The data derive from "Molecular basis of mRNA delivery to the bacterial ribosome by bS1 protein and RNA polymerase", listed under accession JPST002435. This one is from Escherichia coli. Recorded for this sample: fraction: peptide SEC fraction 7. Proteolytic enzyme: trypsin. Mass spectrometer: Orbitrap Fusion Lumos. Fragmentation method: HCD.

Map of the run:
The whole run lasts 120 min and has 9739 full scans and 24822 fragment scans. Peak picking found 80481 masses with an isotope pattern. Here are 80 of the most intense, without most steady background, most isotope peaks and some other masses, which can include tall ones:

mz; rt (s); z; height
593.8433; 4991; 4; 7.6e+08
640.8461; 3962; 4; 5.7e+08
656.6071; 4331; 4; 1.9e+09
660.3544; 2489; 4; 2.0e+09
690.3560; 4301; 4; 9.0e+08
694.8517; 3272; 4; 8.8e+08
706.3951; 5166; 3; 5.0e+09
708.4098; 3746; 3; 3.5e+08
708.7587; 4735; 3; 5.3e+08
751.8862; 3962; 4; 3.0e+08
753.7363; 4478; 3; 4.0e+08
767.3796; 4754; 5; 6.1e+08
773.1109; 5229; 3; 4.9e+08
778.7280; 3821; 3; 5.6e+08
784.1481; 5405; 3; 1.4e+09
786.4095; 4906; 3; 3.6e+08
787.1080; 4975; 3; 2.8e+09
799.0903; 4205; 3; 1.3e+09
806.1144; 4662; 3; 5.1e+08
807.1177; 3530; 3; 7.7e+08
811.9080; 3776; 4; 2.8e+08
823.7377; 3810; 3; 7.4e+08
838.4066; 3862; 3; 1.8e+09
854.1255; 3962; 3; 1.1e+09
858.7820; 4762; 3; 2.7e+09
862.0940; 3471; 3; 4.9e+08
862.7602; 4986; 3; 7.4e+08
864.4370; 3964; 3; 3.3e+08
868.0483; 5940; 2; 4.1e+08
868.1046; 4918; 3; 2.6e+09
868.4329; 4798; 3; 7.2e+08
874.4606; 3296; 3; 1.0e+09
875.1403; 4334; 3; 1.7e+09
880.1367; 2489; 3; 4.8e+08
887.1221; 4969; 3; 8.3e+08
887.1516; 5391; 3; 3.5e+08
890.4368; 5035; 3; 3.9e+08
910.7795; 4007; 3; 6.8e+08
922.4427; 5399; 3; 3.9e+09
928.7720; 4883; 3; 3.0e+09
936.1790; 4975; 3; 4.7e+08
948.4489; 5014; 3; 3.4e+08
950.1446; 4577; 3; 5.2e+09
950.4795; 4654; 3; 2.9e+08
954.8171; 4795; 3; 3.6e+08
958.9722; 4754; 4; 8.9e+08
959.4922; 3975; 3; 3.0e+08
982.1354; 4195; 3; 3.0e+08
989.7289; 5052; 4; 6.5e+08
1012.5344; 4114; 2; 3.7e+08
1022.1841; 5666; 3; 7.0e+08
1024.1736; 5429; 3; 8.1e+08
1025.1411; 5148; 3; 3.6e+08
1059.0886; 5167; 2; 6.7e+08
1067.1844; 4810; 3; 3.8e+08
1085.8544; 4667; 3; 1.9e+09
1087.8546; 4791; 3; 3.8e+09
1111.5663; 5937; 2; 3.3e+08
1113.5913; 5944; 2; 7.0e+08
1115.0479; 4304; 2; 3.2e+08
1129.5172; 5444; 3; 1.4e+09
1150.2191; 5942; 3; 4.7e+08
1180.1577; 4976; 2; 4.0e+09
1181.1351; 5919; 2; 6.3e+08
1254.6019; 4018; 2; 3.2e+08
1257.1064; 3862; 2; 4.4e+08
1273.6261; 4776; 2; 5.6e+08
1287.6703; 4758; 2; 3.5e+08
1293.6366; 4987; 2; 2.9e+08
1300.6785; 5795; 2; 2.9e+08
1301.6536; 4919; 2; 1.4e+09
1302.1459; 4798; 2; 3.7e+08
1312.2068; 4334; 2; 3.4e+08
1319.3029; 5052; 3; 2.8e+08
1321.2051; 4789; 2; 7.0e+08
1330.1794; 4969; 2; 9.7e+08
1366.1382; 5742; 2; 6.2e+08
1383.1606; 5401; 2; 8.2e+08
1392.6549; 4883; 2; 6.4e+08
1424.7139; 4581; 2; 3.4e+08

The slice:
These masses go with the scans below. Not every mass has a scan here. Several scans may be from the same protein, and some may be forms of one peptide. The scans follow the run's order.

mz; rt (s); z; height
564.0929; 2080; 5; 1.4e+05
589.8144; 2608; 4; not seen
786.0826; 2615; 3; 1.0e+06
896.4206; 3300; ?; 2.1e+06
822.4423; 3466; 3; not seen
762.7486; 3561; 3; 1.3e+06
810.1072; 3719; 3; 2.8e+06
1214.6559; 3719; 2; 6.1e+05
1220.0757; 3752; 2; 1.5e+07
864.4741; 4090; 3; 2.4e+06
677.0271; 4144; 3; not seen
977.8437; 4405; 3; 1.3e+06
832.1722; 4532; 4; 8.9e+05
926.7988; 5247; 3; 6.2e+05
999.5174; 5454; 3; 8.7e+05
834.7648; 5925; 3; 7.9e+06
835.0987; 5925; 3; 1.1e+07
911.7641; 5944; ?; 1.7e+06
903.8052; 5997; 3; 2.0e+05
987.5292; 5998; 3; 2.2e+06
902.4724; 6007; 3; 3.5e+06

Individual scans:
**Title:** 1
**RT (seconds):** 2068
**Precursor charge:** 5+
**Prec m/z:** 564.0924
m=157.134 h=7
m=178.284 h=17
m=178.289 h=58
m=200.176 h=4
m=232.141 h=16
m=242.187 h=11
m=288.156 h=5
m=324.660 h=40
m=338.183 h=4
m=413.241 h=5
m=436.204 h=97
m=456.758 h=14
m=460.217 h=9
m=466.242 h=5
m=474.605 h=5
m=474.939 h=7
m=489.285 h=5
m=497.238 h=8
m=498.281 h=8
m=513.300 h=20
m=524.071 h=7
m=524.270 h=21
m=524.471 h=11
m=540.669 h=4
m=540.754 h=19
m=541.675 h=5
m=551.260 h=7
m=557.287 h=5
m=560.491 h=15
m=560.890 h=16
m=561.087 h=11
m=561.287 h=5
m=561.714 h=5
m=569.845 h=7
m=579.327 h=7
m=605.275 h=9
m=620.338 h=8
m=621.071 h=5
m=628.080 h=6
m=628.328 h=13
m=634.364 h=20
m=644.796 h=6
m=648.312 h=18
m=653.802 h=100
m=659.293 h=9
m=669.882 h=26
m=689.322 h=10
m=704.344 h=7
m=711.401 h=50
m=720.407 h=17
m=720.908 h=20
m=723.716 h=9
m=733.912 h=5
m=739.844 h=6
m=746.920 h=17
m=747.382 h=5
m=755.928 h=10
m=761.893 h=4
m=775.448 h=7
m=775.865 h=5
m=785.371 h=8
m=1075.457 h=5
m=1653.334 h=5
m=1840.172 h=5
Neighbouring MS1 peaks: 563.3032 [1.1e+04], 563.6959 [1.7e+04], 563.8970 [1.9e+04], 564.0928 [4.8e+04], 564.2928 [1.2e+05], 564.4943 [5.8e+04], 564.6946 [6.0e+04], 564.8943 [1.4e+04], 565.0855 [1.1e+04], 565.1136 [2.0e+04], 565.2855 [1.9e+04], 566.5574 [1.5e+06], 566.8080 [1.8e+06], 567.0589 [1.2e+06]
Peak assignments: 232.141 = y(2)+ +GR, 551.260 = y(5)+ +GFD, 648.312 = y(6)+ +P, 324.660 = y(6)++, 785.371 = y(7)+ +H, 497.238 = y(9)++ +HA, 540.754 = y(10)++ +S, 605.275 = y(11)++ +E, 653.802 = y(12)++ +P, 436.204 = y(12)+++, 689.322 = y(13)++ +A, 739.844 = y(14)++ +T, 524.071 = y(25)^5, 338.183 = b(3)+ +LSH, 466.242 = b(5)+ +GA, 579.327 = b(6)+ +L, 775.448 = b(8)+ +PV, 456.758 = b(9)++ +H, 513.300 = b(10)++ +L, 569.845 = b(11)++ +I, 634.364 = b(12)++ +E, 669.882 = b(13)++ +A, 720.407 = b(14)++ +T, 755.928 = b(15)++ +A, 723.716 = b(21)+++, 644.796 = y(12)-H2O++, 711.401 = b(14)-H2O++, 746.920 = b(15)-H2O++, 560.491 = p-H2O^5, 659.293 = int PESHAH, 524.270 = y(25)^5 isotope, 524.471 = y(25)^5 2nd isotope, 720.908 = b(14)++ isotope
Best match: LSHGALPVHLIEATAPESHAHPGFDGR
Reliability: confident, 99%
Runners-up: none
Source protein: 2-octaprenyl-6-methoxyphenol hydroxylase (ubiH, P25534)

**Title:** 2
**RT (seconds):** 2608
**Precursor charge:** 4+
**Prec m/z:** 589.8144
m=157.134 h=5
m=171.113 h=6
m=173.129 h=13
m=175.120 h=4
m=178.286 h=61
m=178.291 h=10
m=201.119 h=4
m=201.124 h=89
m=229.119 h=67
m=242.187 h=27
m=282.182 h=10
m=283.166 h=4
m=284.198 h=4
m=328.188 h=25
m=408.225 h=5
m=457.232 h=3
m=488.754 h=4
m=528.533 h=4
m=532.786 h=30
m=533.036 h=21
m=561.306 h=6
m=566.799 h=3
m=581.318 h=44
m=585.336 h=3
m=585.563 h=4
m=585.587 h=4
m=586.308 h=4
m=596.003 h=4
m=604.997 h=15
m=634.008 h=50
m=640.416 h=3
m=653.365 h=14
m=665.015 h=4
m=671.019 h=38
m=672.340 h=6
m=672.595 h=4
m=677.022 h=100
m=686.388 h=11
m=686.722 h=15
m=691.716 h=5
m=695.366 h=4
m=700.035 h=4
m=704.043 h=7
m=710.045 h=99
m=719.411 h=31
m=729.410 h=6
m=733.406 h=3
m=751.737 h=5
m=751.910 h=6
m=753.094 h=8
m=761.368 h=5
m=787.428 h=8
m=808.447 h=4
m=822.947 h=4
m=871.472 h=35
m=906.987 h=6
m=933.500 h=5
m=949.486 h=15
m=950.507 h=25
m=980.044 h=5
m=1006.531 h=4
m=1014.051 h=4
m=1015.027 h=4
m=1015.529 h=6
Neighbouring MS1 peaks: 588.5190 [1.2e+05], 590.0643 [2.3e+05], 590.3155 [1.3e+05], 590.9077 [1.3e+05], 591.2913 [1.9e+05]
Peak assignments: 761.368 = y(7)+, 488.754 = y(9)++ +SK, 566.799 = y(11)++ +GV, 695.366 = y(13)++ +KE, 751.910 = y(14)++ +L, 787.428 = y(15)++ +A, 822.947 = y(16)++ +A, 871.472 = y(17)++ +P, 581.318 = y(17)+++, 906.987 = y(18)++ +A, 604.997 = y(18)+++, 950.507 = y(19)++ +S, 634.008 = y(19)+++, 1015.027 = y(20)++ +E, 677.022 = y(20)+++, 710.045 = y(21)+++ +V, 532.786 = y(21)++++, 229.119 = b(2)+ +DL, 328.188 = b(3)+ +V, 457.232 = b(4)+ +E, 242.187 = y(2)-H2O+, 201.124 = a(2)+, 533.036 = y(21)++++ isotope, 1015.529 = y(20)++ isotope
Best match: DLVESAPAALKEGVSKDDAEALK
Reliability: confident, 99%
Runners-up: none
Source protein: Large ribosomal subunit protein bL12 (rplL, P0A7K4)

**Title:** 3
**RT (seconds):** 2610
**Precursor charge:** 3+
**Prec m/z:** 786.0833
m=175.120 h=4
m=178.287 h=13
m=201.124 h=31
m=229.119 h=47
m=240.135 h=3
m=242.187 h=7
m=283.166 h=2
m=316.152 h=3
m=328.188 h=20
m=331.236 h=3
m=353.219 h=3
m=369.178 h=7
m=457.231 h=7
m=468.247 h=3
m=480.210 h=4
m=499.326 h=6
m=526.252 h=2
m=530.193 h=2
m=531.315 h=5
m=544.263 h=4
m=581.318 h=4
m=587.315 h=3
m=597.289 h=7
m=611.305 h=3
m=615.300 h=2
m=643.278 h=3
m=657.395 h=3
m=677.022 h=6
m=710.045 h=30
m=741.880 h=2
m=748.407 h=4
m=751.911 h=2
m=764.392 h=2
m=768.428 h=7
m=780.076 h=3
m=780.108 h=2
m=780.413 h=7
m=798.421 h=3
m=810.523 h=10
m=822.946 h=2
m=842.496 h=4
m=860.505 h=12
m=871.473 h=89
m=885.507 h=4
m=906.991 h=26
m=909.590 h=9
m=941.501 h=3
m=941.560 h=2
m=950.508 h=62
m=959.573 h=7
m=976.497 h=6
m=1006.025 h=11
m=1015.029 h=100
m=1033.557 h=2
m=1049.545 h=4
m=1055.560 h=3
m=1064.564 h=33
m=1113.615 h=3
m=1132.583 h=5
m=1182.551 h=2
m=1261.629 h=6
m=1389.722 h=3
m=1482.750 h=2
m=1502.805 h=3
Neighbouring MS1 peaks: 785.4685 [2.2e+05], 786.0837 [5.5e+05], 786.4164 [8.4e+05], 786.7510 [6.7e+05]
Same neutral mass as scan 2, at another charge and at about the same time. Shared peaks include scan 2's y(14)++, y(16)++, y(17)++, y(18)++, y(19)++, y(20)++, y(20)+++ and y(21)+++.
Peak assignments: 331.236 = y(3)+ +ALK, 531.315 = y(5)+ +AE, 976.497 = y(9)+, 1132.583 = y(11)+ +GV, 1261.629 = y(12)+ +E, 1389.722 = y(13)+ +K, 1502.805 = y(14)+ +L, 751.911 = y(14)++, 822.946 = y(16)++ +AA, 871.473 = y(17)++ +P, 906.991 = y(18)++ +A, 950.508 = y(19)++ +S, 1015.029 = y(20)++ +E, 677.022 = y(20)+++, 1064.564 = y(21)++ +V, 710.045 = y(21)+++, 229.119 = b(2)+ +DL, 328.188 = b(3)+ +V, 457.231 = b(4)+ +E, 544.263 = b(5)+ +S, 615.300 = b(6)+ +A, 242.187 = y(2)-H2O+, 941.501 = y(19)-H2O++, 1006.025 = y(20)-H2O++, 1055.560 = y(21)-H2O++, 526.252 = b(5)-H2O+, 597.289 = b(6)-H2O+, 201.124 = a(2)+, 780.076 = p-H2O+++, 780.413 = p-NH3+++, 240.135 = int APA, 316.152 = int VES, 353.219 = int PAAL
Best match: DLVESAPAALKEGVSKDDAEALK
Reliability: confident, 99%
Runners-up: none
Source protein: Large ribosomal subunit protein bL12 (rplL, P0A7K4)

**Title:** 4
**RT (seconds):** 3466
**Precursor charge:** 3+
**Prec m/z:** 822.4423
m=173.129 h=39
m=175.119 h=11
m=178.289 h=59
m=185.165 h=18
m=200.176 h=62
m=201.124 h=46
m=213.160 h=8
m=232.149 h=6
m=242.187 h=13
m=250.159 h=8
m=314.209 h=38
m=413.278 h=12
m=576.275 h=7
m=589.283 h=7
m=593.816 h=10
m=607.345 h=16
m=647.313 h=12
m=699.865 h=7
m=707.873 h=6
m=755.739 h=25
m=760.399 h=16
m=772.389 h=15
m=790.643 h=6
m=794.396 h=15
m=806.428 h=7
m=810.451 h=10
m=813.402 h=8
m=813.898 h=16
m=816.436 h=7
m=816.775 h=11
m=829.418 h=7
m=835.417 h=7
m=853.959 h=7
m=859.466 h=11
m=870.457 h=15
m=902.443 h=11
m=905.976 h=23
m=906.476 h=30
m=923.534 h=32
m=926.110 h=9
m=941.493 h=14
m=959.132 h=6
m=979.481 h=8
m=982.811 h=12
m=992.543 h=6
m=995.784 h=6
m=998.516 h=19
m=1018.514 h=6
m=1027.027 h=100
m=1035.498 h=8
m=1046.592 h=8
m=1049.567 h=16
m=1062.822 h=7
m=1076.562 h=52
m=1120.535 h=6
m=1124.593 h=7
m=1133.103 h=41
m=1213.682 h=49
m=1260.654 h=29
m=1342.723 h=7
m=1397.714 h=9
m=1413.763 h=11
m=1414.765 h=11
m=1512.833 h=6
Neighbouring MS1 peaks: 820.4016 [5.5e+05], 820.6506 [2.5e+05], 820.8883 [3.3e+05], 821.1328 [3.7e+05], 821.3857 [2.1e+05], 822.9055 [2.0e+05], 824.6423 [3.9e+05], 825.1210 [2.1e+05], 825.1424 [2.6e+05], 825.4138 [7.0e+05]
Peak assignments: 175.119 = y(1)+ +R, 794.396 = y(7)+, 979.481 = y(9)+ +GQ, 1260.654 = y(12)+ +PIA, 1397.714 = y(13)+ +H, 806.428 = y(15)++ +TL, 870.457 = y(16)++ +Q, 905.976 = y(17)++ +A, 941.493 = y(18)++ +A, 998.516 = y(19)++ +N, 1027.027 = y(20)++ +G, 1076.562 = y(21)++ +V, 1133.103 = y(22)++ +L, 755.739 = y(22)+++, 201.124 = b(2)+ +TV, 314.209 = b(3)+ +L, 413.278 = b(4)+ +V, 1018.514 = y(20)-NH3++, 1124.593 = y(22)-NH3++, 173.129 = a(2)+, 816.436 = p-H2O+++, 816.775 = p-NH3+++, 185.165 = int VL-CO, 213.160 = int VL, 906.476 = y(17)++ isotope
Best match: TVLVGNAAQTLHPIAGQGFNLGMR
Reliability: confident, 99%
Runners-up: none
Source protein: 2-octaprenyl-6-methoxyphenol hydroxylase (ubiH, P25534)

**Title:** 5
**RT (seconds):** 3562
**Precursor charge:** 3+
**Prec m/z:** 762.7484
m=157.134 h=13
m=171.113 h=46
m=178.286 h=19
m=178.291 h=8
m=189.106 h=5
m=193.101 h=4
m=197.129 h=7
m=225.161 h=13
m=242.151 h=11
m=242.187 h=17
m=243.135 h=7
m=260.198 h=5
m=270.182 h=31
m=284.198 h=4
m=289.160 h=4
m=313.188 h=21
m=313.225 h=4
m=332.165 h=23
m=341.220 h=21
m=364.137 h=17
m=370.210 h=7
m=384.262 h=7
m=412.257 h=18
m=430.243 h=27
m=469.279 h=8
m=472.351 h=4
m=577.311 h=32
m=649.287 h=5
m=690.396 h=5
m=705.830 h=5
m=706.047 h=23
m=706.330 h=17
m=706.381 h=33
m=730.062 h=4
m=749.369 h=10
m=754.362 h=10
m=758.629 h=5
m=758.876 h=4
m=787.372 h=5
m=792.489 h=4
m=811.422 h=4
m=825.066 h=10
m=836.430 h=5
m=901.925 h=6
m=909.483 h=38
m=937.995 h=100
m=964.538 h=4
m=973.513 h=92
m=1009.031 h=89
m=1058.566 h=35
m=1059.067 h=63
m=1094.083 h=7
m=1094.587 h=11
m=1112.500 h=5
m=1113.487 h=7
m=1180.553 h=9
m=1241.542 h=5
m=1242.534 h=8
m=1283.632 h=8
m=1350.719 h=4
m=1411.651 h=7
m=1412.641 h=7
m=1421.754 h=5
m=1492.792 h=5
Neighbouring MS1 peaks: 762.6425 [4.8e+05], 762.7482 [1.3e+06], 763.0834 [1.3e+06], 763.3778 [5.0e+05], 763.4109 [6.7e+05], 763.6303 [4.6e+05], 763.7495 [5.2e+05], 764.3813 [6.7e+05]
Peak assignments: 260.198 = y(2)+ +LK, 472.351 = y(4)+ +VI, 964.538 = y(8)+, 1350.719 = y(11)+ +EEK, 1421.754 = y(12)+ +A, 1492.792 = y(13)+ +A, 811.422 = y(14)++ +E, 909.483 = y(16)++ +PV, 937.995 = y(17)++ +G, 973.513 = y(18)++ +A, 1009.031 = y(19)++ +A, 1058.566 = y(20)++ +V, 706.047 = y(20)+++, 1094.083 = y(21)++ +A, 171.113 = b(2)+ +VA, 270.182 = b(3)+ +V, 341.220 = b(4)+ +A, 412.257 = b(5)+ +A, 469.279 = b(6)+ +G, 242.187 = a(3)+, 313.225 = a(4)+, 384.262 = a(5)+, 197.129 = int PV, 242.151 = int AVA, 313.188 = int AVAA, 706.381 = y(20)+++ isotope, 1059.067 = y(20)++ isotope, 1094.587 = y(21)++ isotope
Best match: VAVAAGPVEAAEEKTEFDVILK
Reliability: confident, 99%
Runners-up: none
Source protein: Large ribosomal subunit protein bL12 (rplL, P0A7K4)

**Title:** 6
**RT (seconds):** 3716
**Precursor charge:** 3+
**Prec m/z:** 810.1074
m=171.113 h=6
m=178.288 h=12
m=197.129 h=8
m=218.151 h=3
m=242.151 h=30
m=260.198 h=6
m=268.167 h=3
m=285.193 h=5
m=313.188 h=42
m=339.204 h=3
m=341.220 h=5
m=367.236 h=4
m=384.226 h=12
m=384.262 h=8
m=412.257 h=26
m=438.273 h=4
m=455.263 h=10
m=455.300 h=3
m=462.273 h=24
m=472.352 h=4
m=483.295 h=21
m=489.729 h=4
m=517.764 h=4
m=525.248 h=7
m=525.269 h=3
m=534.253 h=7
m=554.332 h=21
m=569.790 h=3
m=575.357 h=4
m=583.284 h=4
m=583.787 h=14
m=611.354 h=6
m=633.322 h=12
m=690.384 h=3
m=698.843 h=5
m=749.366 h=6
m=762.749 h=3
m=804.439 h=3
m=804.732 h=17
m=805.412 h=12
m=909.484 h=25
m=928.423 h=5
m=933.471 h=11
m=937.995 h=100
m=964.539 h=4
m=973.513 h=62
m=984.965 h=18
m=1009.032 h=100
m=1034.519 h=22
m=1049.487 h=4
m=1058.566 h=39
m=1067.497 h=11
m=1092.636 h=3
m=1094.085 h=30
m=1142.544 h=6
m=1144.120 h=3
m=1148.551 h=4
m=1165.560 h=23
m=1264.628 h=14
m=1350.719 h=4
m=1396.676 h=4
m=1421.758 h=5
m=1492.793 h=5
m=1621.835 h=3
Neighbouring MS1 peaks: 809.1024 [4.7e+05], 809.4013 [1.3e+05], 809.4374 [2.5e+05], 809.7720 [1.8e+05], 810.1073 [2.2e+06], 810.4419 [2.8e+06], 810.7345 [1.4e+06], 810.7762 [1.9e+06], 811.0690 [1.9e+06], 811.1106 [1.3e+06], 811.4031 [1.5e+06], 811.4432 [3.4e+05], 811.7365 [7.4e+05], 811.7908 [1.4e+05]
Compared with scan 5, the neutral mass is about 142.08 Da heavier. The peaks in common include scan 5's y(12)+, y(13)+, y(16)++, y(17)++, y(18)++, y(19)++, y(20)++ and y(21)++. Shifted by that mass: scan 5's b(2)+ to 313.188 (b(4)+ here), b(3)+ to 412.257 (b(5)+ here), b(4)+ to 483.295 (b(6)+ here), b(5)+ to 554.332 (b(7)+ here), b(6)+ to 611.354 (b(8)+ here).
Peak assignments: 260.198 = y(2)+ +LK, 472.352 = y(4)+ +VI, 964.539 = y(8)+, 1092.636 = y(9)+ +K, 1350.719 = y(11)+ +EE, 1421.758 = y(12)+ +A, 1492.793 = y(13)+ +A, 1621.835 = y(14)+ +E, 909.484 = y(16)++ +PV, 937.995 = y(17)++ +G, 973.513 = y(18)++ +A, 1009.032 = y(19)++ +A, 1058.566 = y(20)++ +V, 1094.085 = y(21)++ +A, 762.749 = y(22)+++ +V, 242.151 = b(3)+ +AAV, 313.188 = b(4)+ +A, 412.257 = b(5)+ +V, 483.295 = b(6)+ +A, 554.332 = b(7)+ +A, 611.354 = b(8)+ +G, 285.193 = a(4)+, 384.262 = a(5)+, 455.300 = a(6)+, 804.439 = p-NH3+++, 171.113 = int AV, 197.129 = int PV, 341.220 = int AVAV
Best match: AAVAVAAGPVEAAEEKTEFDVILK
Reliability: confident, 99%
Runners-up: none
Source protein: Large ribosomal subunit protein bL12 (rplL, P0A7K4)

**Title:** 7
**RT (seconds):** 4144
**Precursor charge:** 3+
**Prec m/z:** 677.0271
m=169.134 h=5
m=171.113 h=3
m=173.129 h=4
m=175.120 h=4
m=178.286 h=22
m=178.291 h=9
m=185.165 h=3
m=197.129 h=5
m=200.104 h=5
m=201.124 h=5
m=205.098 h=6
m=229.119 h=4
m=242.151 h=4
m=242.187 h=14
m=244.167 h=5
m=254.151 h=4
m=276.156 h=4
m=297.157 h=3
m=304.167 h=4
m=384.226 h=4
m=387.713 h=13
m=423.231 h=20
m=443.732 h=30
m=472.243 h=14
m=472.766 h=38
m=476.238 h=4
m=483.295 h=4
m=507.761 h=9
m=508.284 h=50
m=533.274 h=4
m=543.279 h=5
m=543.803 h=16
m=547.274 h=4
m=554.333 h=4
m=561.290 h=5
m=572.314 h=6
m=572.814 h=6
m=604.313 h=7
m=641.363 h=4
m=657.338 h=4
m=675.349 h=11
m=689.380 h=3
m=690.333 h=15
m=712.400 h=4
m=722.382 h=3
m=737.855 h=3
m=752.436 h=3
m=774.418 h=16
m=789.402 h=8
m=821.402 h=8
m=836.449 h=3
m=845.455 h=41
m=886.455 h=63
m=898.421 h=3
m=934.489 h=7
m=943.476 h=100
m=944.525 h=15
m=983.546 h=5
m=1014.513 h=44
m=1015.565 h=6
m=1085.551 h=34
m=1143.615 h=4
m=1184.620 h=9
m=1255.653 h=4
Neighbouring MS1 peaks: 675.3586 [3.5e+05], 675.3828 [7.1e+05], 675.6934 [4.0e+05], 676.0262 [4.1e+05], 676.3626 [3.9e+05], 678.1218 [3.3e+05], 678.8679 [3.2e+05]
Peak assignments: 276.156 = y(2)+ +EK, 476.238 = y(4)+ +AE, 547.274 = y(5)+ +A, 690.333 = y(6)+ +E[Methyl], 789.402 = y(7)+ +V, 886.455 = y(8)+ +P, 443.732 = y(8)++, 943.476 = y(9)+ +G, 472.243 = y(9)++, 1014.513 = y(10)+ +A, 507.761 = y(10)++, 1085.551 = y(11)+ +A, 543.279 = y(11)++, 1184.620 = y(12)+ +V, 1255.653 = y(13)+ +A, 205.098 = b(2)+ +FG, 304.167 = b(3)+ +V, 533.274 = b(6)+ +SAA, 604.313 = b(7)+ +A, 675.349 = b(8)+ +A, 774.418 = b(9)+ +V, 845.455 = b(10)+ +A, 944.525 = b(11)+ +V, 1015.565 = b(12)+ +A, 1143.615 = b(14)+ +AG, 657.338 = b(8)-H2O+, 169.134 = int PV-CO, 171.113 = int AV, 197.129 = int PV, 200.104 = int AAG, 242.151 = int AAV, 254.151 = int GPV, 297.157 = int AAGP
Best match: FGVSAAAAVAVAAGPVE[Methyl]AAEEK
Reliability: leaning, 80%
Runners-up: FGVSAAAAVAVAAGPVEAAE[Methyl]EK (doubtful, 5%)
Source protein: Large ribosomal subunit protein bL12 (rplL, P0A7K4)

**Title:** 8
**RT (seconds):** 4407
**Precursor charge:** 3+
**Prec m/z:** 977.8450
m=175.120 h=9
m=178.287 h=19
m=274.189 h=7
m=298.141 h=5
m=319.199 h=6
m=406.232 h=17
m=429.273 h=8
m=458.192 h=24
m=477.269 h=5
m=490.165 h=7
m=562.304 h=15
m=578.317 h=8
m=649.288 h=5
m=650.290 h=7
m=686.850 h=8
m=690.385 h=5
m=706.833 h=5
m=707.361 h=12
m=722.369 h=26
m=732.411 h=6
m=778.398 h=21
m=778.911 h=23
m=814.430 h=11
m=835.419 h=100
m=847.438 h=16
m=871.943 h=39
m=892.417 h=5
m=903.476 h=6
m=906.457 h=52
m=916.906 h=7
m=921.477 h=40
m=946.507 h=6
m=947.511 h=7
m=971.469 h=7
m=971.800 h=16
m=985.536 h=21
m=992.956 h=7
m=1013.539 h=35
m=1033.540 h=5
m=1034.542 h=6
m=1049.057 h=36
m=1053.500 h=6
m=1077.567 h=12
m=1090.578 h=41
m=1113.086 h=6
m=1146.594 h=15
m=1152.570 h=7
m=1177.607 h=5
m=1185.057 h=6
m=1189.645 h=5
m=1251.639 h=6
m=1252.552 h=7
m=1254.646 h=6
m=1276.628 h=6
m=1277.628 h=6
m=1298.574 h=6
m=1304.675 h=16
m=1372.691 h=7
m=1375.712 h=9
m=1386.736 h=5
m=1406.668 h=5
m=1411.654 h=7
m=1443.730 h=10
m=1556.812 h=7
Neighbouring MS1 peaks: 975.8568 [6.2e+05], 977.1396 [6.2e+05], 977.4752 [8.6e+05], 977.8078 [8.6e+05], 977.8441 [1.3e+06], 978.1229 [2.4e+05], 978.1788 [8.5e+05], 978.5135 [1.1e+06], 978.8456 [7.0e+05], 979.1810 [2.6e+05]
Peak assignments: 319.199 = y(3)+ +TAK, 406.232 = y(4)+ +S, 477.269 = y(5)+ +A, 578.317 = y(6)+ +T, 707.361 = y(7)+ +E, 778.398 = y(8)+ +A, 835.419 = y(9)+ +G, 906.457 = y(10)+ +A, 1090.578 = y(12)+ +IA, 1189.645 = y(13)+ +V, 1304.675 = y(14)+ +D, 1375.712 = y(15)+ +A, 690.385 = b(7)+, 1146.594 = b(11)+, 1372.691 = b(13)+ +PE, 686.850 = b(13)++, 1443.730 = b(14)+ +A, 722.369 = b(14)++, 1556.812 = b(15)+ +I, 778.911 = b(15)++, 814.430 = b(16)++ +A, 871.943 = b(17)++ +D, 921.477 = b(18)++ +V, 1013.539 = b(20)++ +IA, 1049.057 = b(21)++ +A, 1077.567 = b(22)++ +G, 1113.086 = b(23)++ +A, 1177.607 = b(24)++ +E, 1254.646 = b(26)-H2O++, 298.141 = int PEA
Best match: AGYSLVVADRNPEAIADVIAAGAETASTAK
Reliability: confident, 99%
Runners-up: none
Source protein: 2-hydroxy-3-oxopropionate reductase (garR, P0ABQ2)

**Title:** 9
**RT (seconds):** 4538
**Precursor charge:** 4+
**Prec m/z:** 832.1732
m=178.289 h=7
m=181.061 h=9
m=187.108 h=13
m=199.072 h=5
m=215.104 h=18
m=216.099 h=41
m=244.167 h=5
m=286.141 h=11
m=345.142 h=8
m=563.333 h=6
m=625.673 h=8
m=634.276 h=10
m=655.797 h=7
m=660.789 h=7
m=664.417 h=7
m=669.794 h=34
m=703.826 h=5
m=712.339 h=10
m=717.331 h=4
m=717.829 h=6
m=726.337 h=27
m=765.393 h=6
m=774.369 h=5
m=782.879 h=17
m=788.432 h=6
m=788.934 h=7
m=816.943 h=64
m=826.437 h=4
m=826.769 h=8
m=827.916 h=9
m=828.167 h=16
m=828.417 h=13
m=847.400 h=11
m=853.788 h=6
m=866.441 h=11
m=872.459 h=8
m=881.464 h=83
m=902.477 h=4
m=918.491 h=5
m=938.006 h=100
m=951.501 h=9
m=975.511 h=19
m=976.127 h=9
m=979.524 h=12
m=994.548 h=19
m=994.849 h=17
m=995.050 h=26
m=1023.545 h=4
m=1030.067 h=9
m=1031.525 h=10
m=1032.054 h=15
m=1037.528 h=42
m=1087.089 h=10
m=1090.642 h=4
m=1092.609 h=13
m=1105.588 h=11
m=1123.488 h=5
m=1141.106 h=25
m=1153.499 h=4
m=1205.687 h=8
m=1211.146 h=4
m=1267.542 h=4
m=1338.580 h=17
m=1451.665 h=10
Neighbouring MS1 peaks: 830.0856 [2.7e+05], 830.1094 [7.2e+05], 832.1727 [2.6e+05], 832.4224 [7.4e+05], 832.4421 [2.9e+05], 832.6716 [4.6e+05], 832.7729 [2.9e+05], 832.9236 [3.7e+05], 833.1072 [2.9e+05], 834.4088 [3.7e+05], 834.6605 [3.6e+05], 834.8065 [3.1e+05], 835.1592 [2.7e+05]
Peak assignments: 244.167 = y(2)+ +PK, 563.333 = y(4)+ +RY, 765.393 = y(6)+ +SD, 866.441 = y(7)+ +T, 979.524 = y(8)+ +L, 1092.609 = y(9)+ +I, 1205.687 = y(10)+ +I, 788.432 = y(13)++ +NQQ, 816.943 = y(14)++ +G, 881.464 = y(15)++ +E, 938.006 = y(16)++ +L, 625.673 = y(16)+++, 994.548 = y(17)++ +L, 1030.067 = y(18)++ +A, 1087.089 = y(19)++ +N, 1211.146 = y(21)++ +TF, 902.477 = y(23)+++ +FH, 951.501 = y(24)+++ +F, 1037.528 = y(26)+++ +EE, 216.099 = b(2)+ +SQ, 345.142 = b(3)+ +E, 1153.499 = b(9)+, 1267.542 = b(10)+ +N, 634.276 = b(10)++, 1338.580 = b(11)+ +A, 669.794 = b(11)++, 1451.665 = b(12)+ +L, 726.337 = b(12)++, 782.879 = b(13)++ +L, 847.400 = b(14)++ +E, 872.459 = y(15)-H2O++, 199.072 = b(2)-NH3+, 660.789 = b(11)-H2O++, 717.331 = b(12)-H2O++, 717.829 = b(12)-NH3++, 774.369 = b(13)-NH3++, 827.916 = p-NH3++++, 788.934 = y(13)++ isotope, 828.167 = p-NH3++++ isotope, 828.417 = p-NH3++++ 2nd isotope, 995.050 = y(17)++ isotope
Best match: SQEEFFHTFNALLEGNQQIILTSDRYPK
Reliability: confident, 99%
Runners-up: none
Source protein: Chromosomal replication initiator protein DnaA (dnaA, P03004)

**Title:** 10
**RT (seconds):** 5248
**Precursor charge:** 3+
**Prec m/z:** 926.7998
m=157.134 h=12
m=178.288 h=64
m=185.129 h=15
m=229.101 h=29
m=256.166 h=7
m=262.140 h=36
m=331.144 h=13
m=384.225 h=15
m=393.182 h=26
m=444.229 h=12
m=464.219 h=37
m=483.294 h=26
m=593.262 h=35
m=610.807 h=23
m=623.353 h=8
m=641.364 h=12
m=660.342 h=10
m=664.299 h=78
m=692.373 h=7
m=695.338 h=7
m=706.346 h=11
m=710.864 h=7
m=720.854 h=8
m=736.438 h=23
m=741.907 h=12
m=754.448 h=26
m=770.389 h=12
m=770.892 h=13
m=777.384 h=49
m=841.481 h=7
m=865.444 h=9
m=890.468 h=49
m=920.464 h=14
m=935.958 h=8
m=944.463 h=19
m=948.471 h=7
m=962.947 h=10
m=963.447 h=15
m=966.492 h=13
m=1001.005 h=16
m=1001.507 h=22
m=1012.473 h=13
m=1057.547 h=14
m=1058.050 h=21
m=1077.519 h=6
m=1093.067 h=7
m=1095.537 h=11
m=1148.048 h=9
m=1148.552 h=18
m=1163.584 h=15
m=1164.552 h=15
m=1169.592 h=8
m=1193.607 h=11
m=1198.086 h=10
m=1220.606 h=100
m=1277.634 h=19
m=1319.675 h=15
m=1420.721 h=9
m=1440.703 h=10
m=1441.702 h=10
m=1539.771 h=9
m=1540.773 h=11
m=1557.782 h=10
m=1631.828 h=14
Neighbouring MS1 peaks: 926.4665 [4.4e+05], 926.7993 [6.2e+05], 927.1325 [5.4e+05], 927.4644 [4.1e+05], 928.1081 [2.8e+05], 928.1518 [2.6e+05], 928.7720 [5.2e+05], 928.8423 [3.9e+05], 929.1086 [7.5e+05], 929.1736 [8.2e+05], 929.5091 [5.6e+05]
Peak assignments: 695.338 = y(5)+, 865.444 = y(7)+ +GI, 966.492 = y(8)+ +T, 1095.537 = y(9)+ +E, 962.947 = y(16)++, 1077.519 = y(9)-H2O+, 963.447 = y(16)++ isotope
Best match: IDLLLASQPLAEC[Carbamidomethyl]C[Carbamidomethyl]VETGIDYEIR
Reliability: tentative, 60%
Runners-up: none
Source protein: Exodeoxyribonuclease III (xthA, P09030), if the peptide is right

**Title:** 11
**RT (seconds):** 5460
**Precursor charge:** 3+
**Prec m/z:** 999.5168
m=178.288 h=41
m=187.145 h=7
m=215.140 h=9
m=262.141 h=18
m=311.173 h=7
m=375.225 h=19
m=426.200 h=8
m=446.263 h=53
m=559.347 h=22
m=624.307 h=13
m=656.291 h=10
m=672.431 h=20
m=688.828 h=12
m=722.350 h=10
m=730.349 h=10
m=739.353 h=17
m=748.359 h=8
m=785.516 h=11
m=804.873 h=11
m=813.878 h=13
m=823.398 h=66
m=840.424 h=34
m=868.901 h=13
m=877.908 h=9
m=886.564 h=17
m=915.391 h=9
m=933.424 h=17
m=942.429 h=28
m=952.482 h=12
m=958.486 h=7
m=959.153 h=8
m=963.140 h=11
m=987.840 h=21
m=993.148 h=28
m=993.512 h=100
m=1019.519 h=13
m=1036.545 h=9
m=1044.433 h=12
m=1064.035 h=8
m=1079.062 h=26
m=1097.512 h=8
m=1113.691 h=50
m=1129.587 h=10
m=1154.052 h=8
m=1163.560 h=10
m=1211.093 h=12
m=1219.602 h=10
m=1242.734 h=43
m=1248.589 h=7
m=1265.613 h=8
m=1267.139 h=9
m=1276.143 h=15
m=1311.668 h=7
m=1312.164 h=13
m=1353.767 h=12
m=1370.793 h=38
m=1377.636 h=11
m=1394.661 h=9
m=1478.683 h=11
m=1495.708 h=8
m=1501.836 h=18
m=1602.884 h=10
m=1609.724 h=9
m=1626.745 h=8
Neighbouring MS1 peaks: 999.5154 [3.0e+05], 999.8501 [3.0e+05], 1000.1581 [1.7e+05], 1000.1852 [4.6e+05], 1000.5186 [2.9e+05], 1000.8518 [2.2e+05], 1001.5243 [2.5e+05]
Peak assignments: 262.141 = y(2)+ +DK, 375.225 = y(3)+ +L, 446.263 = y(4)+ +A, 559.347 = y(5)+ +I, 672.431 = y(6)+ +L, 785.516 = y(7)+ +L, 886.564 = y(8)+ +T, 1113.691 = y(10)+ +IN, 1242.734 = y(11)+ +E, 1370.793 = y(12)+ +Q, 1501.836 = y(13)+ +M, 1602.884 = y(14)+ +T, 1079.062 = y(19)++, 1129.587 = y(20)++ +T, 840.424 = b(7)+, 1036.545 = b(9)+ +PV, 1265.613 = b(11)+ +ND, 1394.661 = b(12)+ +E, 1495.708 = b(13)+ +T, 748.359 = b(13)++, 1626.745 = b(14)+ +M, 813.878 = b(14)++, 877.908 = b(15)++ +Q, 942.429 = b(16)++ +E, 1219.602 = b(21)++, 1276.143 = b(22)++ +I, 1311.668 = b(23)++ +A, 1353.767 = y(12)-NH3+, 722.350 = b(6)-NH3+, 823.398 = b(7)-NH3+, 1019.519 = b(9)-NH3+, 1248.589 = b(11)-NH3+, 624.307 = b(11)-H2O++, 1377.636 = b(12)-NH3+, 688.828 = b(12)-H2O++, 1478.683 = b(13)-NH3+, 739.353 = b(13)-H2O++, 1609.724 = b(14)-NH3+, 804.873 = b(14)-H2O++, 868.901 = b(15)-H2O++, 933.424 = b(16)-H2O++, 1097.512 = b(19)-H2O++, 1154.052 = b(20)-H2O++, 1211.093 = b(21)-NH3++, 1267.139 = b(22)-H2O++, 993.512 = p-H2O+++, 187.145 = int IT-CO, 215.140 = int IT, 311.173 = int PVN, 426.200 = int PVND, 656.291 = int PVNDET, 1312.164 = b(23)++ isotope
Best match: QPERDITPVNDETMQEINTLLIALDK
Reliability: confident, 99%
Runners-up: none
Source protein: Phage recombination protein Bet (ECs_1175, A0A0H3JHA6)

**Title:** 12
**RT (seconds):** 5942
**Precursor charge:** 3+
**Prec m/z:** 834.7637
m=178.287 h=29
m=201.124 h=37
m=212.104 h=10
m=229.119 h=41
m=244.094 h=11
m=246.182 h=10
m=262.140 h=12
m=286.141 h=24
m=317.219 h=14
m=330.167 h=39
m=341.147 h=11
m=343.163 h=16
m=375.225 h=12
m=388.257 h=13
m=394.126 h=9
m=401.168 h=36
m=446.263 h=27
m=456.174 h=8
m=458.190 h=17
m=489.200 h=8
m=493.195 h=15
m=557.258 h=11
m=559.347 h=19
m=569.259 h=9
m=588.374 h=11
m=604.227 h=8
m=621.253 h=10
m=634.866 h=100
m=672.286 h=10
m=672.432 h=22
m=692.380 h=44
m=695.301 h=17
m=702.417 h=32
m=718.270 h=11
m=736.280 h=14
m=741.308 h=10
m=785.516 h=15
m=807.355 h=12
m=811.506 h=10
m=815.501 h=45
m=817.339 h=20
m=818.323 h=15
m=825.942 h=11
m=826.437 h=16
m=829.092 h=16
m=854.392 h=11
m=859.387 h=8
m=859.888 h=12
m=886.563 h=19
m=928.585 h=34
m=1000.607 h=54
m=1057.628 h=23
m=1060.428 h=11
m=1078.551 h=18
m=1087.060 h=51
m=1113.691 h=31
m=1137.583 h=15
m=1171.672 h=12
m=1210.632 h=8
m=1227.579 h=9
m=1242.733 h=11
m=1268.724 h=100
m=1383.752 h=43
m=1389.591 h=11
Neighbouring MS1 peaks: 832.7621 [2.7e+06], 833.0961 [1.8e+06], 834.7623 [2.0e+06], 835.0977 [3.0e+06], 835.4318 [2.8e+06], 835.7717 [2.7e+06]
Against scan 11, this peptide measures about 494.26 Da lighter. Recurring here: that scan's y(3)+, y(4)+, y(5)+, y(6)+, y(7)+, y(8)+, y(10)+ and y(11)+.
Peak assignments: 262.140 = y(2)+ +DK, 375.225 = y(3)+ +L, 446.263 = y(4)+ +A, 559.347 = y(5)+ +I, 672.432 = y(6)+ +L, 785.516 = y(7)+ +L, 886.563 = y(8)+ +T, 1000.607 = y(9)+ +N, 1113.691 = y(10)+ +I, 1242.733 = y(11)+ +E, 1087.060 = y(19)++, 1137.583 = y(20)++ +T, 229.119 = b(2)+ +DI, 330.167 = b(3)+ +T, 1389.591 = b(12)+, 1078.551 = y(19)-NH3++, 201.124 = a(2)+, 829.092 = p-NH3+++, 458.190 = int VNDE
Best match: DITPVNDETM[Oxidation]QEINTLLIALDK
Reliability: confident, 99%
Runners-up: none
Source protein: Phage recombination protein Bet (ECs_1175, A0A0H3JHA6)

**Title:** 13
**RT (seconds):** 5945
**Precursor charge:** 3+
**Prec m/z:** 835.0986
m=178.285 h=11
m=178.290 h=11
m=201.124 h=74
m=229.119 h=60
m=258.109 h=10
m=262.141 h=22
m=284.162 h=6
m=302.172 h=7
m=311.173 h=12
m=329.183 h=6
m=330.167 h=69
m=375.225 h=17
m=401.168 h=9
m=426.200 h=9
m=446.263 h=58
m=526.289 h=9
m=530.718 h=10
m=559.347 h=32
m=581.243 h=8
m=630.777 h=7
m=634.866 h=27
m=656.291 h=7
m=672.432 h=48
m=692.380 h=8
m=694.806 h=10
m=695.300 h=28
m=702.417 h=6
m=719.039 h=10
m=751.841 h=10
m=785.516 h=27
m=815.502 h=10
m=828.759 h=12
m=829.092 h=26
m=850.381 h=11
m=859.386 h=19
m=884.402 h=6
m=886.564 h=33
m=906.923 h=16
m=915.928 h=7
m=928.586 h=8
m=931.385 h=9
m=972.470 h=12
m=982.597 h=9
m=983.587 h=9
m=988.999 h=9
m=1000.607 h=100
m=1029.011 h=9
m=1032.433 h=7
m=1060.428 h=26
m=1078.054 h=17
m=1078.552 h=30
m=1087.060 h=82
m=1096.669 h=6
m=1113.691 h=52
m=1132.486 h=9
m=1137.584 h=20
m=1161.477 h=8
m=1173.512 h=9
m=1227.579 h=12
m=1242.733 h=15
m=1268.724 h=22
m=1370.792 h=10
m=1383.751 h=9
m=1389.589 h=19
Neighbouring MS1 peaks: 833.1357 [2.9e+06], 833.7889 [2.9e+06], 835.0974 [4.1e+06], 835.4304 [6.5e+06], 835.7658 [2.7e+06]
Peak assignments: 262.141 = y(2)+ +DK, 375.225 = y(3)+ +L, 446.263 = y(4)+ +A, 559.347 = y(5)+ +I, 672.432 = y(6)+ +L, 785.516 = y(7)+ +L, 886.564 = y(8)+ +T, 1000.607 = y(9)+ +N, 1113.691 = y(10)+ +I, 1242.733 = y(11)+ +E, 1370.792 = y(12)+ +Q, 988.999 = y(17)++, 1087.060 = y(19)++ +PV, 1137.584 = y(20)++ +T, 229.119 = b(2)+ +DI, 330.167 = b(3)+ +T, 526.289 = b(5)+ +PV, 884.402 = b(8)+ +NDE, 1132.486 = b(10)+ +TM[Oxidation], 1389.589 = b(12)+ +QE, 982.597 = y(9)-H2O+, 983.587 = y(9)-NH3+, 1096.669 = y(10)-NH3+, 1078.054 = y(19)-H2O++, 1078.552 = y(19)-NH3++, 201.124 = a(2)+, 302.172 = a(3)+, 828.759 = p-H2O+++, 829.092 = p-NH3+++, 258.109 = int QE, 311.173 = int PVN, 329.183 = int INT, 426.200 = int PVND, 656.291 = int PVNDET
Best match: DITPVNDETM[Oxidation]QEINTLLIALDK with an M+1 precursor
Reliability: confident, 99%
Runners-up: none
Source protein: Phage recombination protein Bet (ECs_1175, A0A0H3JHA6)

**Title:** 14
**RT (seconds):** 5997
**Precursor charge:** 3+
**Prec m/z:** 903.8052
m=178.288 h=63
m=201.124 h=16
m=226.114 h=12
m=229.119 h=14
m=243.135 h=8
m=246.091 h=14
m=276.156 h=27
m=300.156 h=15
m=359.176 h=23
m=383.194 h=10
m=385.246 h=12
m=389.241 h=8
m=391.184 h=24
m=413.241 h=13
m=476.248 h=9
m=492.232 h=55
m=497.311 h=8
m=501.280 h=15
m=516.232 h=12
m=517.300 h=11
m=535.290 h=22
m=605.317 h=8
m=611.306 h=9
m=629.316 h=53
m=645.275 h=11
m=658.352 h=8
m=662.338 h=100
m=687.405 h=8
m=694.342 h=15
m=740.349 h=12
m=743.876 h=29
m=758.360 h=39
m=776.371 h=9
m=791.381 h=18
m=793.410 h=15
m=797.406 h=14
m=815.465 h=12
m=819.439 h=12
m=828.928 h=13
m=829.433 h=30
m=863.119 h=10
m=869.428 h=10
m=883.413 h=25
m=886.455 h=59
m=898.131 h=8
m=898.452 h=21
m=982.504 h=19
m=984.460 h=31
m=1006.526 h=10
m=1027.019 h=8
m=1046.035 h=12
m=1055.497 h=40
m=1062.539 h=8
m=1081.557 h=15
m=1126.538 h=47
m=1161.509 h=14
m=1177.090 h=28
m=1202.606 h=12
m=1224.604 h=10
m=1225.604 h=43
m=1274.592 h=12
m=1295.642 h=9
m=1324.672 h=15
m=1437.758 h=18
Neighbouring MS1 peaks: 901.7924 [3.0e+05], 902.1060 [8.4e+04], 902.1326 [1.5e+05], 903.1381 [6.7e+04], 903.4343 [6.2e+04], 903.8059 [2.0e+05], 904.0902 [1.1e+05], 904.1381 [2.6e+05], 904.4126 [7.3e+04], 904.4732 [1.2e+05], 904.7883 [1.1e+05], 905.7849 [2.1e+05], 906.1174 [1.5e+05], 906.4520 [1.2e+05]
Peak assignments: -
Best match: no reliable match

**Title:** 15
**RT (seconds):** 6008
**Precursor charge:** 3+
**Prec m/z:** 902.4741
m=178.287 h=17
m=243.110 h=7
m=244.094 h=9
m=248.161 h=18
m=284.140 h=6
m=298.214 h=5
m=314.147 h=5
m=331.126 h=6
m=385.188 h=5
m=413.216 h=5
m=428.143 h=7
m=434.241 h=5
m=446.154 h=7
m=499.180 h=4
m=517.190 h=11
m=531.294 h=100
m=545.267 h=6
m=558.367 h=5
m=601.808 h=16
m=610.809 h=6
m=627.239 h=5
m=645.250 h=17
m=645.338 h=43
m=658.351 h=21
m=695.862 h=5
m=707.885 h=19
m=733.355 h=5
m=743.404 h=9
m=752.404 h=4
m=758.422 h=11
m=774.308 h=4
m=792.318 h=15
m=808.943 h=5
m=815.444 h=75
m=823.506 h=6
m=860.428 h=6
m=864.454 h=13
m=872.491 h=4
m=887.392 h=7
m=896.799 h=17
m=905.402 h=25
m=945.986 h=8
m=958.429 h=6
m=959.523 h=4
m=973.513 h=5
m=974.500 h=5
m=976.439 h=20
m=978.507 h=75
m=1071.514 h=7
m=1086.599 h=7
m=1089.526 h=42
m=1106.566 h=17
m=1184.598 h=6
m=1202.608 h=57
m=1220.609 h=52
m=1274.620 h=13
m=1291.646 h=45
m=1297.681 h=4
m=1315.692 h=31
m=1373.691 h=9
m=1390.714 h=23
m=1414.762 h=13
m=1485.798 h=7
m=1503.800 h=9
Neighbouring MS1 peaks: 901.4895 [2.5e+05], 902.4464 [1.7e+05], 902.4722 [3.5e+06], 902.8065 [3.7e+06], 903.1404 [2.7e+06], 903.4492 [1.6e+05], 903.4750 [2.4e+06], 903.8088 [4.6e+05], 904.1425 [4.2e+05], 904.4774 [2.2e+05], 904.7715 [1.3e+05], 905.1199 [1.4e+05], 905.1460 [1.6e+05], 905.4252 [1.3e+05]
Peak assignments: 248.161 = y(2)+ +TK, 434.241 = y(3)+ +W, 531.294 = y(4)+ +P, 645.338 = y(5)+ +N, 758.422 = y(6)+ +L, 815.444 = y(7)+ +G, 978.507 = y(8)+ +Y, 1106.566 = y(9)+ +Q, 1220.609 = y(10)+ +N, 610.809 = y(10)++, 1291.646 = y(11)+ +A, 1390.714 = y(12)+ +V, 695.862 = y(12)++, 1503.800 = y(13)+ +I, 752.404 = y(13)++, 808.943 = y(14)++ +L, 244.094 = b(3)+ +GDA, 331.126 = b(4)+ +S, 446.154 = b(5)+ +D, 517.190 = b(6)+ +A, 645.250 = b(7)+ +Q, 792.318 = b(8)+ +F, 905.402 = b(9)+ +I, 976.439 = b(10)+ +A, 1089.526 = b(11)+ +L, 1202.608 = b(12)+ +L, 1315.692 = b(13)+ +I, 1414.762 = b(14)+ +V, 1485.798 = b(15)+ +A, 601.808 = y(10)-H2O++, 1274.620 = y(11)-NH3+, 1373.691 = y(12)-NH3+, 743.404 = y(13)-H2O++, 1086.599 = y(19)-NH3++, 428.143 = b(5)-H2O+, 499.180 = b(6)-H2O+, 627.239 = b(7)-H2O+, 774.308 = b(8)-H2O+, 887.392 = b(9)-H2O+, 958.429 = b(10)-H2O+, 1071.514 = b(11)-H2O+, 1184.598 = b(12)-H2O+, 1297.681 = b(13)-H2O+, 896.799 = p-NH3+++, 243.110 = int NQ, 284.140 = int PW, 298.214 = int IAL, 314.147 = int ANQ, 385.188 = int PWT, 413.216 = int VANQ
Best match: GDASDAQFIALLIVANQYGLNPWTK
Reliability: confident, 99%
Runners-up: none
Source protein: Phage recombination protein Bet (ECs_1175, A0A0H3JHA6)

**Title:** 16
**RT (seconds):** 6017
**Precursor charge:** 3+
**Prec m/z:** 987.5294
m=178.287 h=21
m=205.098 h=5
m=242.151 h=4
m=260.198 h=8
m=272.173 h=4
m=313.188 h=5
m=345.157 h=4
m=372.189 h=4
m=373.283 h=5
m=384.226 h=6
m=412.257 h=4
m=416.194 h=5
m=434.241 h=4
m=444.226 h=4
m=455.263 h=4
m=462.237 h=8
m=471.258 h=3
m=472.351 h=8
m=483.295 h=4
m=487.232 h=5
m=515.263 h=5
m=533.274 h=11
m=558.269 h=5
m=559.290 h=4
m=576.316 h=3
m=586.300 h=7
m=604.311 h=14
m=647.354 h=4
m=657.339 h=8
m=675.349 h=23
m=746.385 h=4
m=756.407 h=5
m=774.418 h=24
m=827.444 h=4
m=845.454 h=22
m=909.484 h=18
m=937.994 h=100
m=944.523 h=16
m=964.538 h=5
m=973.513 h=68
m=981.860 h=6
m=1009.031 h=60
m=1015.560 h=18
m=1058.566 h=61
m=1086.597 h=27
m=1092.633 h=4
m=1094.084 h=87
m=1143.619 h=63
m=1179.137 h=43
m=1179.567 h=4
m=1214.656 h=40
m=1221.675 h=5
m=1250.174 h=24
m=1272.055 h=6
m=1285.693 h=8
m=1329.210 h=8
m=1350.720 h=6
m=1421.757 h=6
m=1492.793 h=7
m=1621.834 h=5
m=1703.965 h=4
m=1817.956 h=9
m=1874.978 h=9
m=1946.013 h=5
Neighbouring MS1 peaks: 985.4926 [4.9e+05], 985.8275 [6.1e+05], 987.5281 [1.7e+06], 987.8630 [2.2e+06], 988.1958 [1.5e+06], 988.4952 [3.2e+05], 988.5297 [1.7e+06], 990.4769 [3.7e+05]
Against scan 6, this peptide measures about 532.27 Da heavier. The peaks in common include that scan's y(13)+, y(14)+, y(16)++, y(17)++, y(18)++, y(19)++, y(20)++ and y(21)++. Shifted by that mass: scan 6's b(3)+ to 774.418 (b(9)+ here), b(4)+ to 845.454 (b(10)+ here), b(5)+ to 944.523 (b(11)+ here), b(6)+ to 1015.560 (b(12)+ here), b(7)+ to 1086.597 (b(13)+ here).
Peak assignments: 260.198 = y(2)+ +LK, 373.283 = y(3)+ +I, 472.351 = y(4)+ +V, 964.538 = y(8)+, 1092.633 = y(9)+ +K, 1221.675 = y(10)+ +E, 1350.720 = y(11)+ +E, 1421.757 = y(12)+ +A, 1492.793 = y(13)+ +A, 1621.834 = y(14)+ +E, 1817.956 = y(16)+ +PV, 909.484 = y(16)++, 1874.978 = y(17)+ +G, 937.994 = y(17)++, 1946.013 = y(18)+ +A, 973.513 = y(18)++, 1009.031 = y(19)++ +A, 1058.566 = y(20)++ +V, 1094.084 = y(21)++ +A, 1179.137 = y(23)++ +AV, 1214.656 = y(24)++ +A, 1250.174 = y(25)++ +A, 1285.693 = y(26)++ +A, 1329.210 = y(27)++ +S, 205.098 = b(2)+ +FG, 462.237 = b(5)+ +VSA, 533.274 = b(6)+ +A, 604.311 = b(7)+ +A, 675.349 = b(8)+ +A, 774.418 = b(9)+ +V, 845.454 = b(10)+ +A, 944.523 = b(11)+ +V, 1015.560 = b(12)+ +A, 1086.597 = b(13)+ +A, 1143.619 = b(14)+ +G, 444.226 = b(5)-H2O+, 515.263 = b(6)-H2O+, 586.300 = b(7)-H2O+, 657.339 = b(8)-H2O+, 756.407 = b(9)-H2O+, 827.444 = b(10)-H2O+, 434.241 = a(5)+, 576.316 = a(7)+, 647.354 = a(8)+, 981.860 = p-NH3+++, 242.151 = int AAV, 313.188 = int AAAV
Best match: FGVSAAAAVAVAAGPVEAAEEKTEFDVILK
Reliability: confident, 99%
Runners-up: none
Source protein: Large ribosomal subunit protein bL12 (rplL, P0A7K4)

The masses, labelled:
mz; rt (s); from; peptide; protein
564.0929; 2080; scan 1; LSHGALPVHLIEATAPESHAHPGFDGR; ubiH
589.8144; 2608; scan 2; DLVESAPAALKEGVSKDDAEALK; rplL
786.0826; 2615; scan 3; DLVESAPAALKEGVSKDDAEALK; rplL
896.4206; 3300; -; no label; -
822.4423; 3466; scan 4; TVLVGNAAQTLHPIAGQGFNLGMR; ubiH
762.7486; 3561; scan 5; VAVAAGPVEAAEEKTEFDVILK; rplL
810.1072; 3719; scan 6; AAVAVAAGPVEAAEEKTEFDVILK; rplL
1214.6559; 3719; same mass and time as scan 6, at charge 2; AAVAVAAGPVEAAEEKTEFDVILK; rplL
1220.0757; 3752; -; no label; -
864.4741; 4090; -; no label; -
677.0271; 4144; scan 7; FGVSAAAAVAVAAGPVE[Methyl]AAEEK (site uncertain); rplL
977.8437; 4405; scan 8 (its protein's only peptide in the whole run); AGYSLVVADRNPEAIADVIAAGAETASTAK; garR (rests on one peptide)
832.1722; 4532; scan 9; SQEEFFHTFNALLEGNQQIILTSDRYPK; dnaA
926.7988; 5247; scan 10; IDLLLASQPLAEC[Carbamidomethyl]C[Carbamidomethyl]VETGIDYEIR (uncertain); xthA, if the peptide is right
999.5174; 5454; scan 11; QPERDITPVNDETMQEINTLLIALDK; Phage recombination protein Bet (A0A0H3JHA6)
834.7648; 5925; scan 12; DITPVNDETM[Oxidation]QEINTLLIALDK; Phage recombination protein Bet (A0A0H3JHA6)
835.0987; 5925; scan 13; DITPVNDETM[Oxidation]QEINTLLIALDK with an M+1 precursor; Phage recombination protein Bet (A0A0H3JHA6)
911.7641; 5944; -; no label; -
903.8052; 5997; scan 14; no label; -
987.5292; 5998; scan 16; FGVSAAAAVAVAAGPVEAAEEKTEFDVILK; rplL
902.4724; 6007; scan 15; GDASDAQFIALLIVANQYGLNPWTK; Phage recombination protein Bet (A0A0H3JHA6)

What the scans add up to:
- Scans 1 and 4: 2 peptides of 2-octaprenyl-6-methoxyphenol hydroxylase (ubiH, P25534). These scans cover residues 22-48 and 281-304 of its 392 residues.
- Scans 2, 3, 5, 6, 7 and 16: 5 peptides of Large ribosomal subunit protein bL12 (rplL, P0A7K4). These scans cover residues 31-60 and 86-108 of its 121 residues.
- Scans 11, 12, 13 and 15: 3 peptides of Phage recombination protein Bet (ECs_1175, A0A0H3JHA6). These scans cover residues 37-61 and 189-214 of its 261 residues.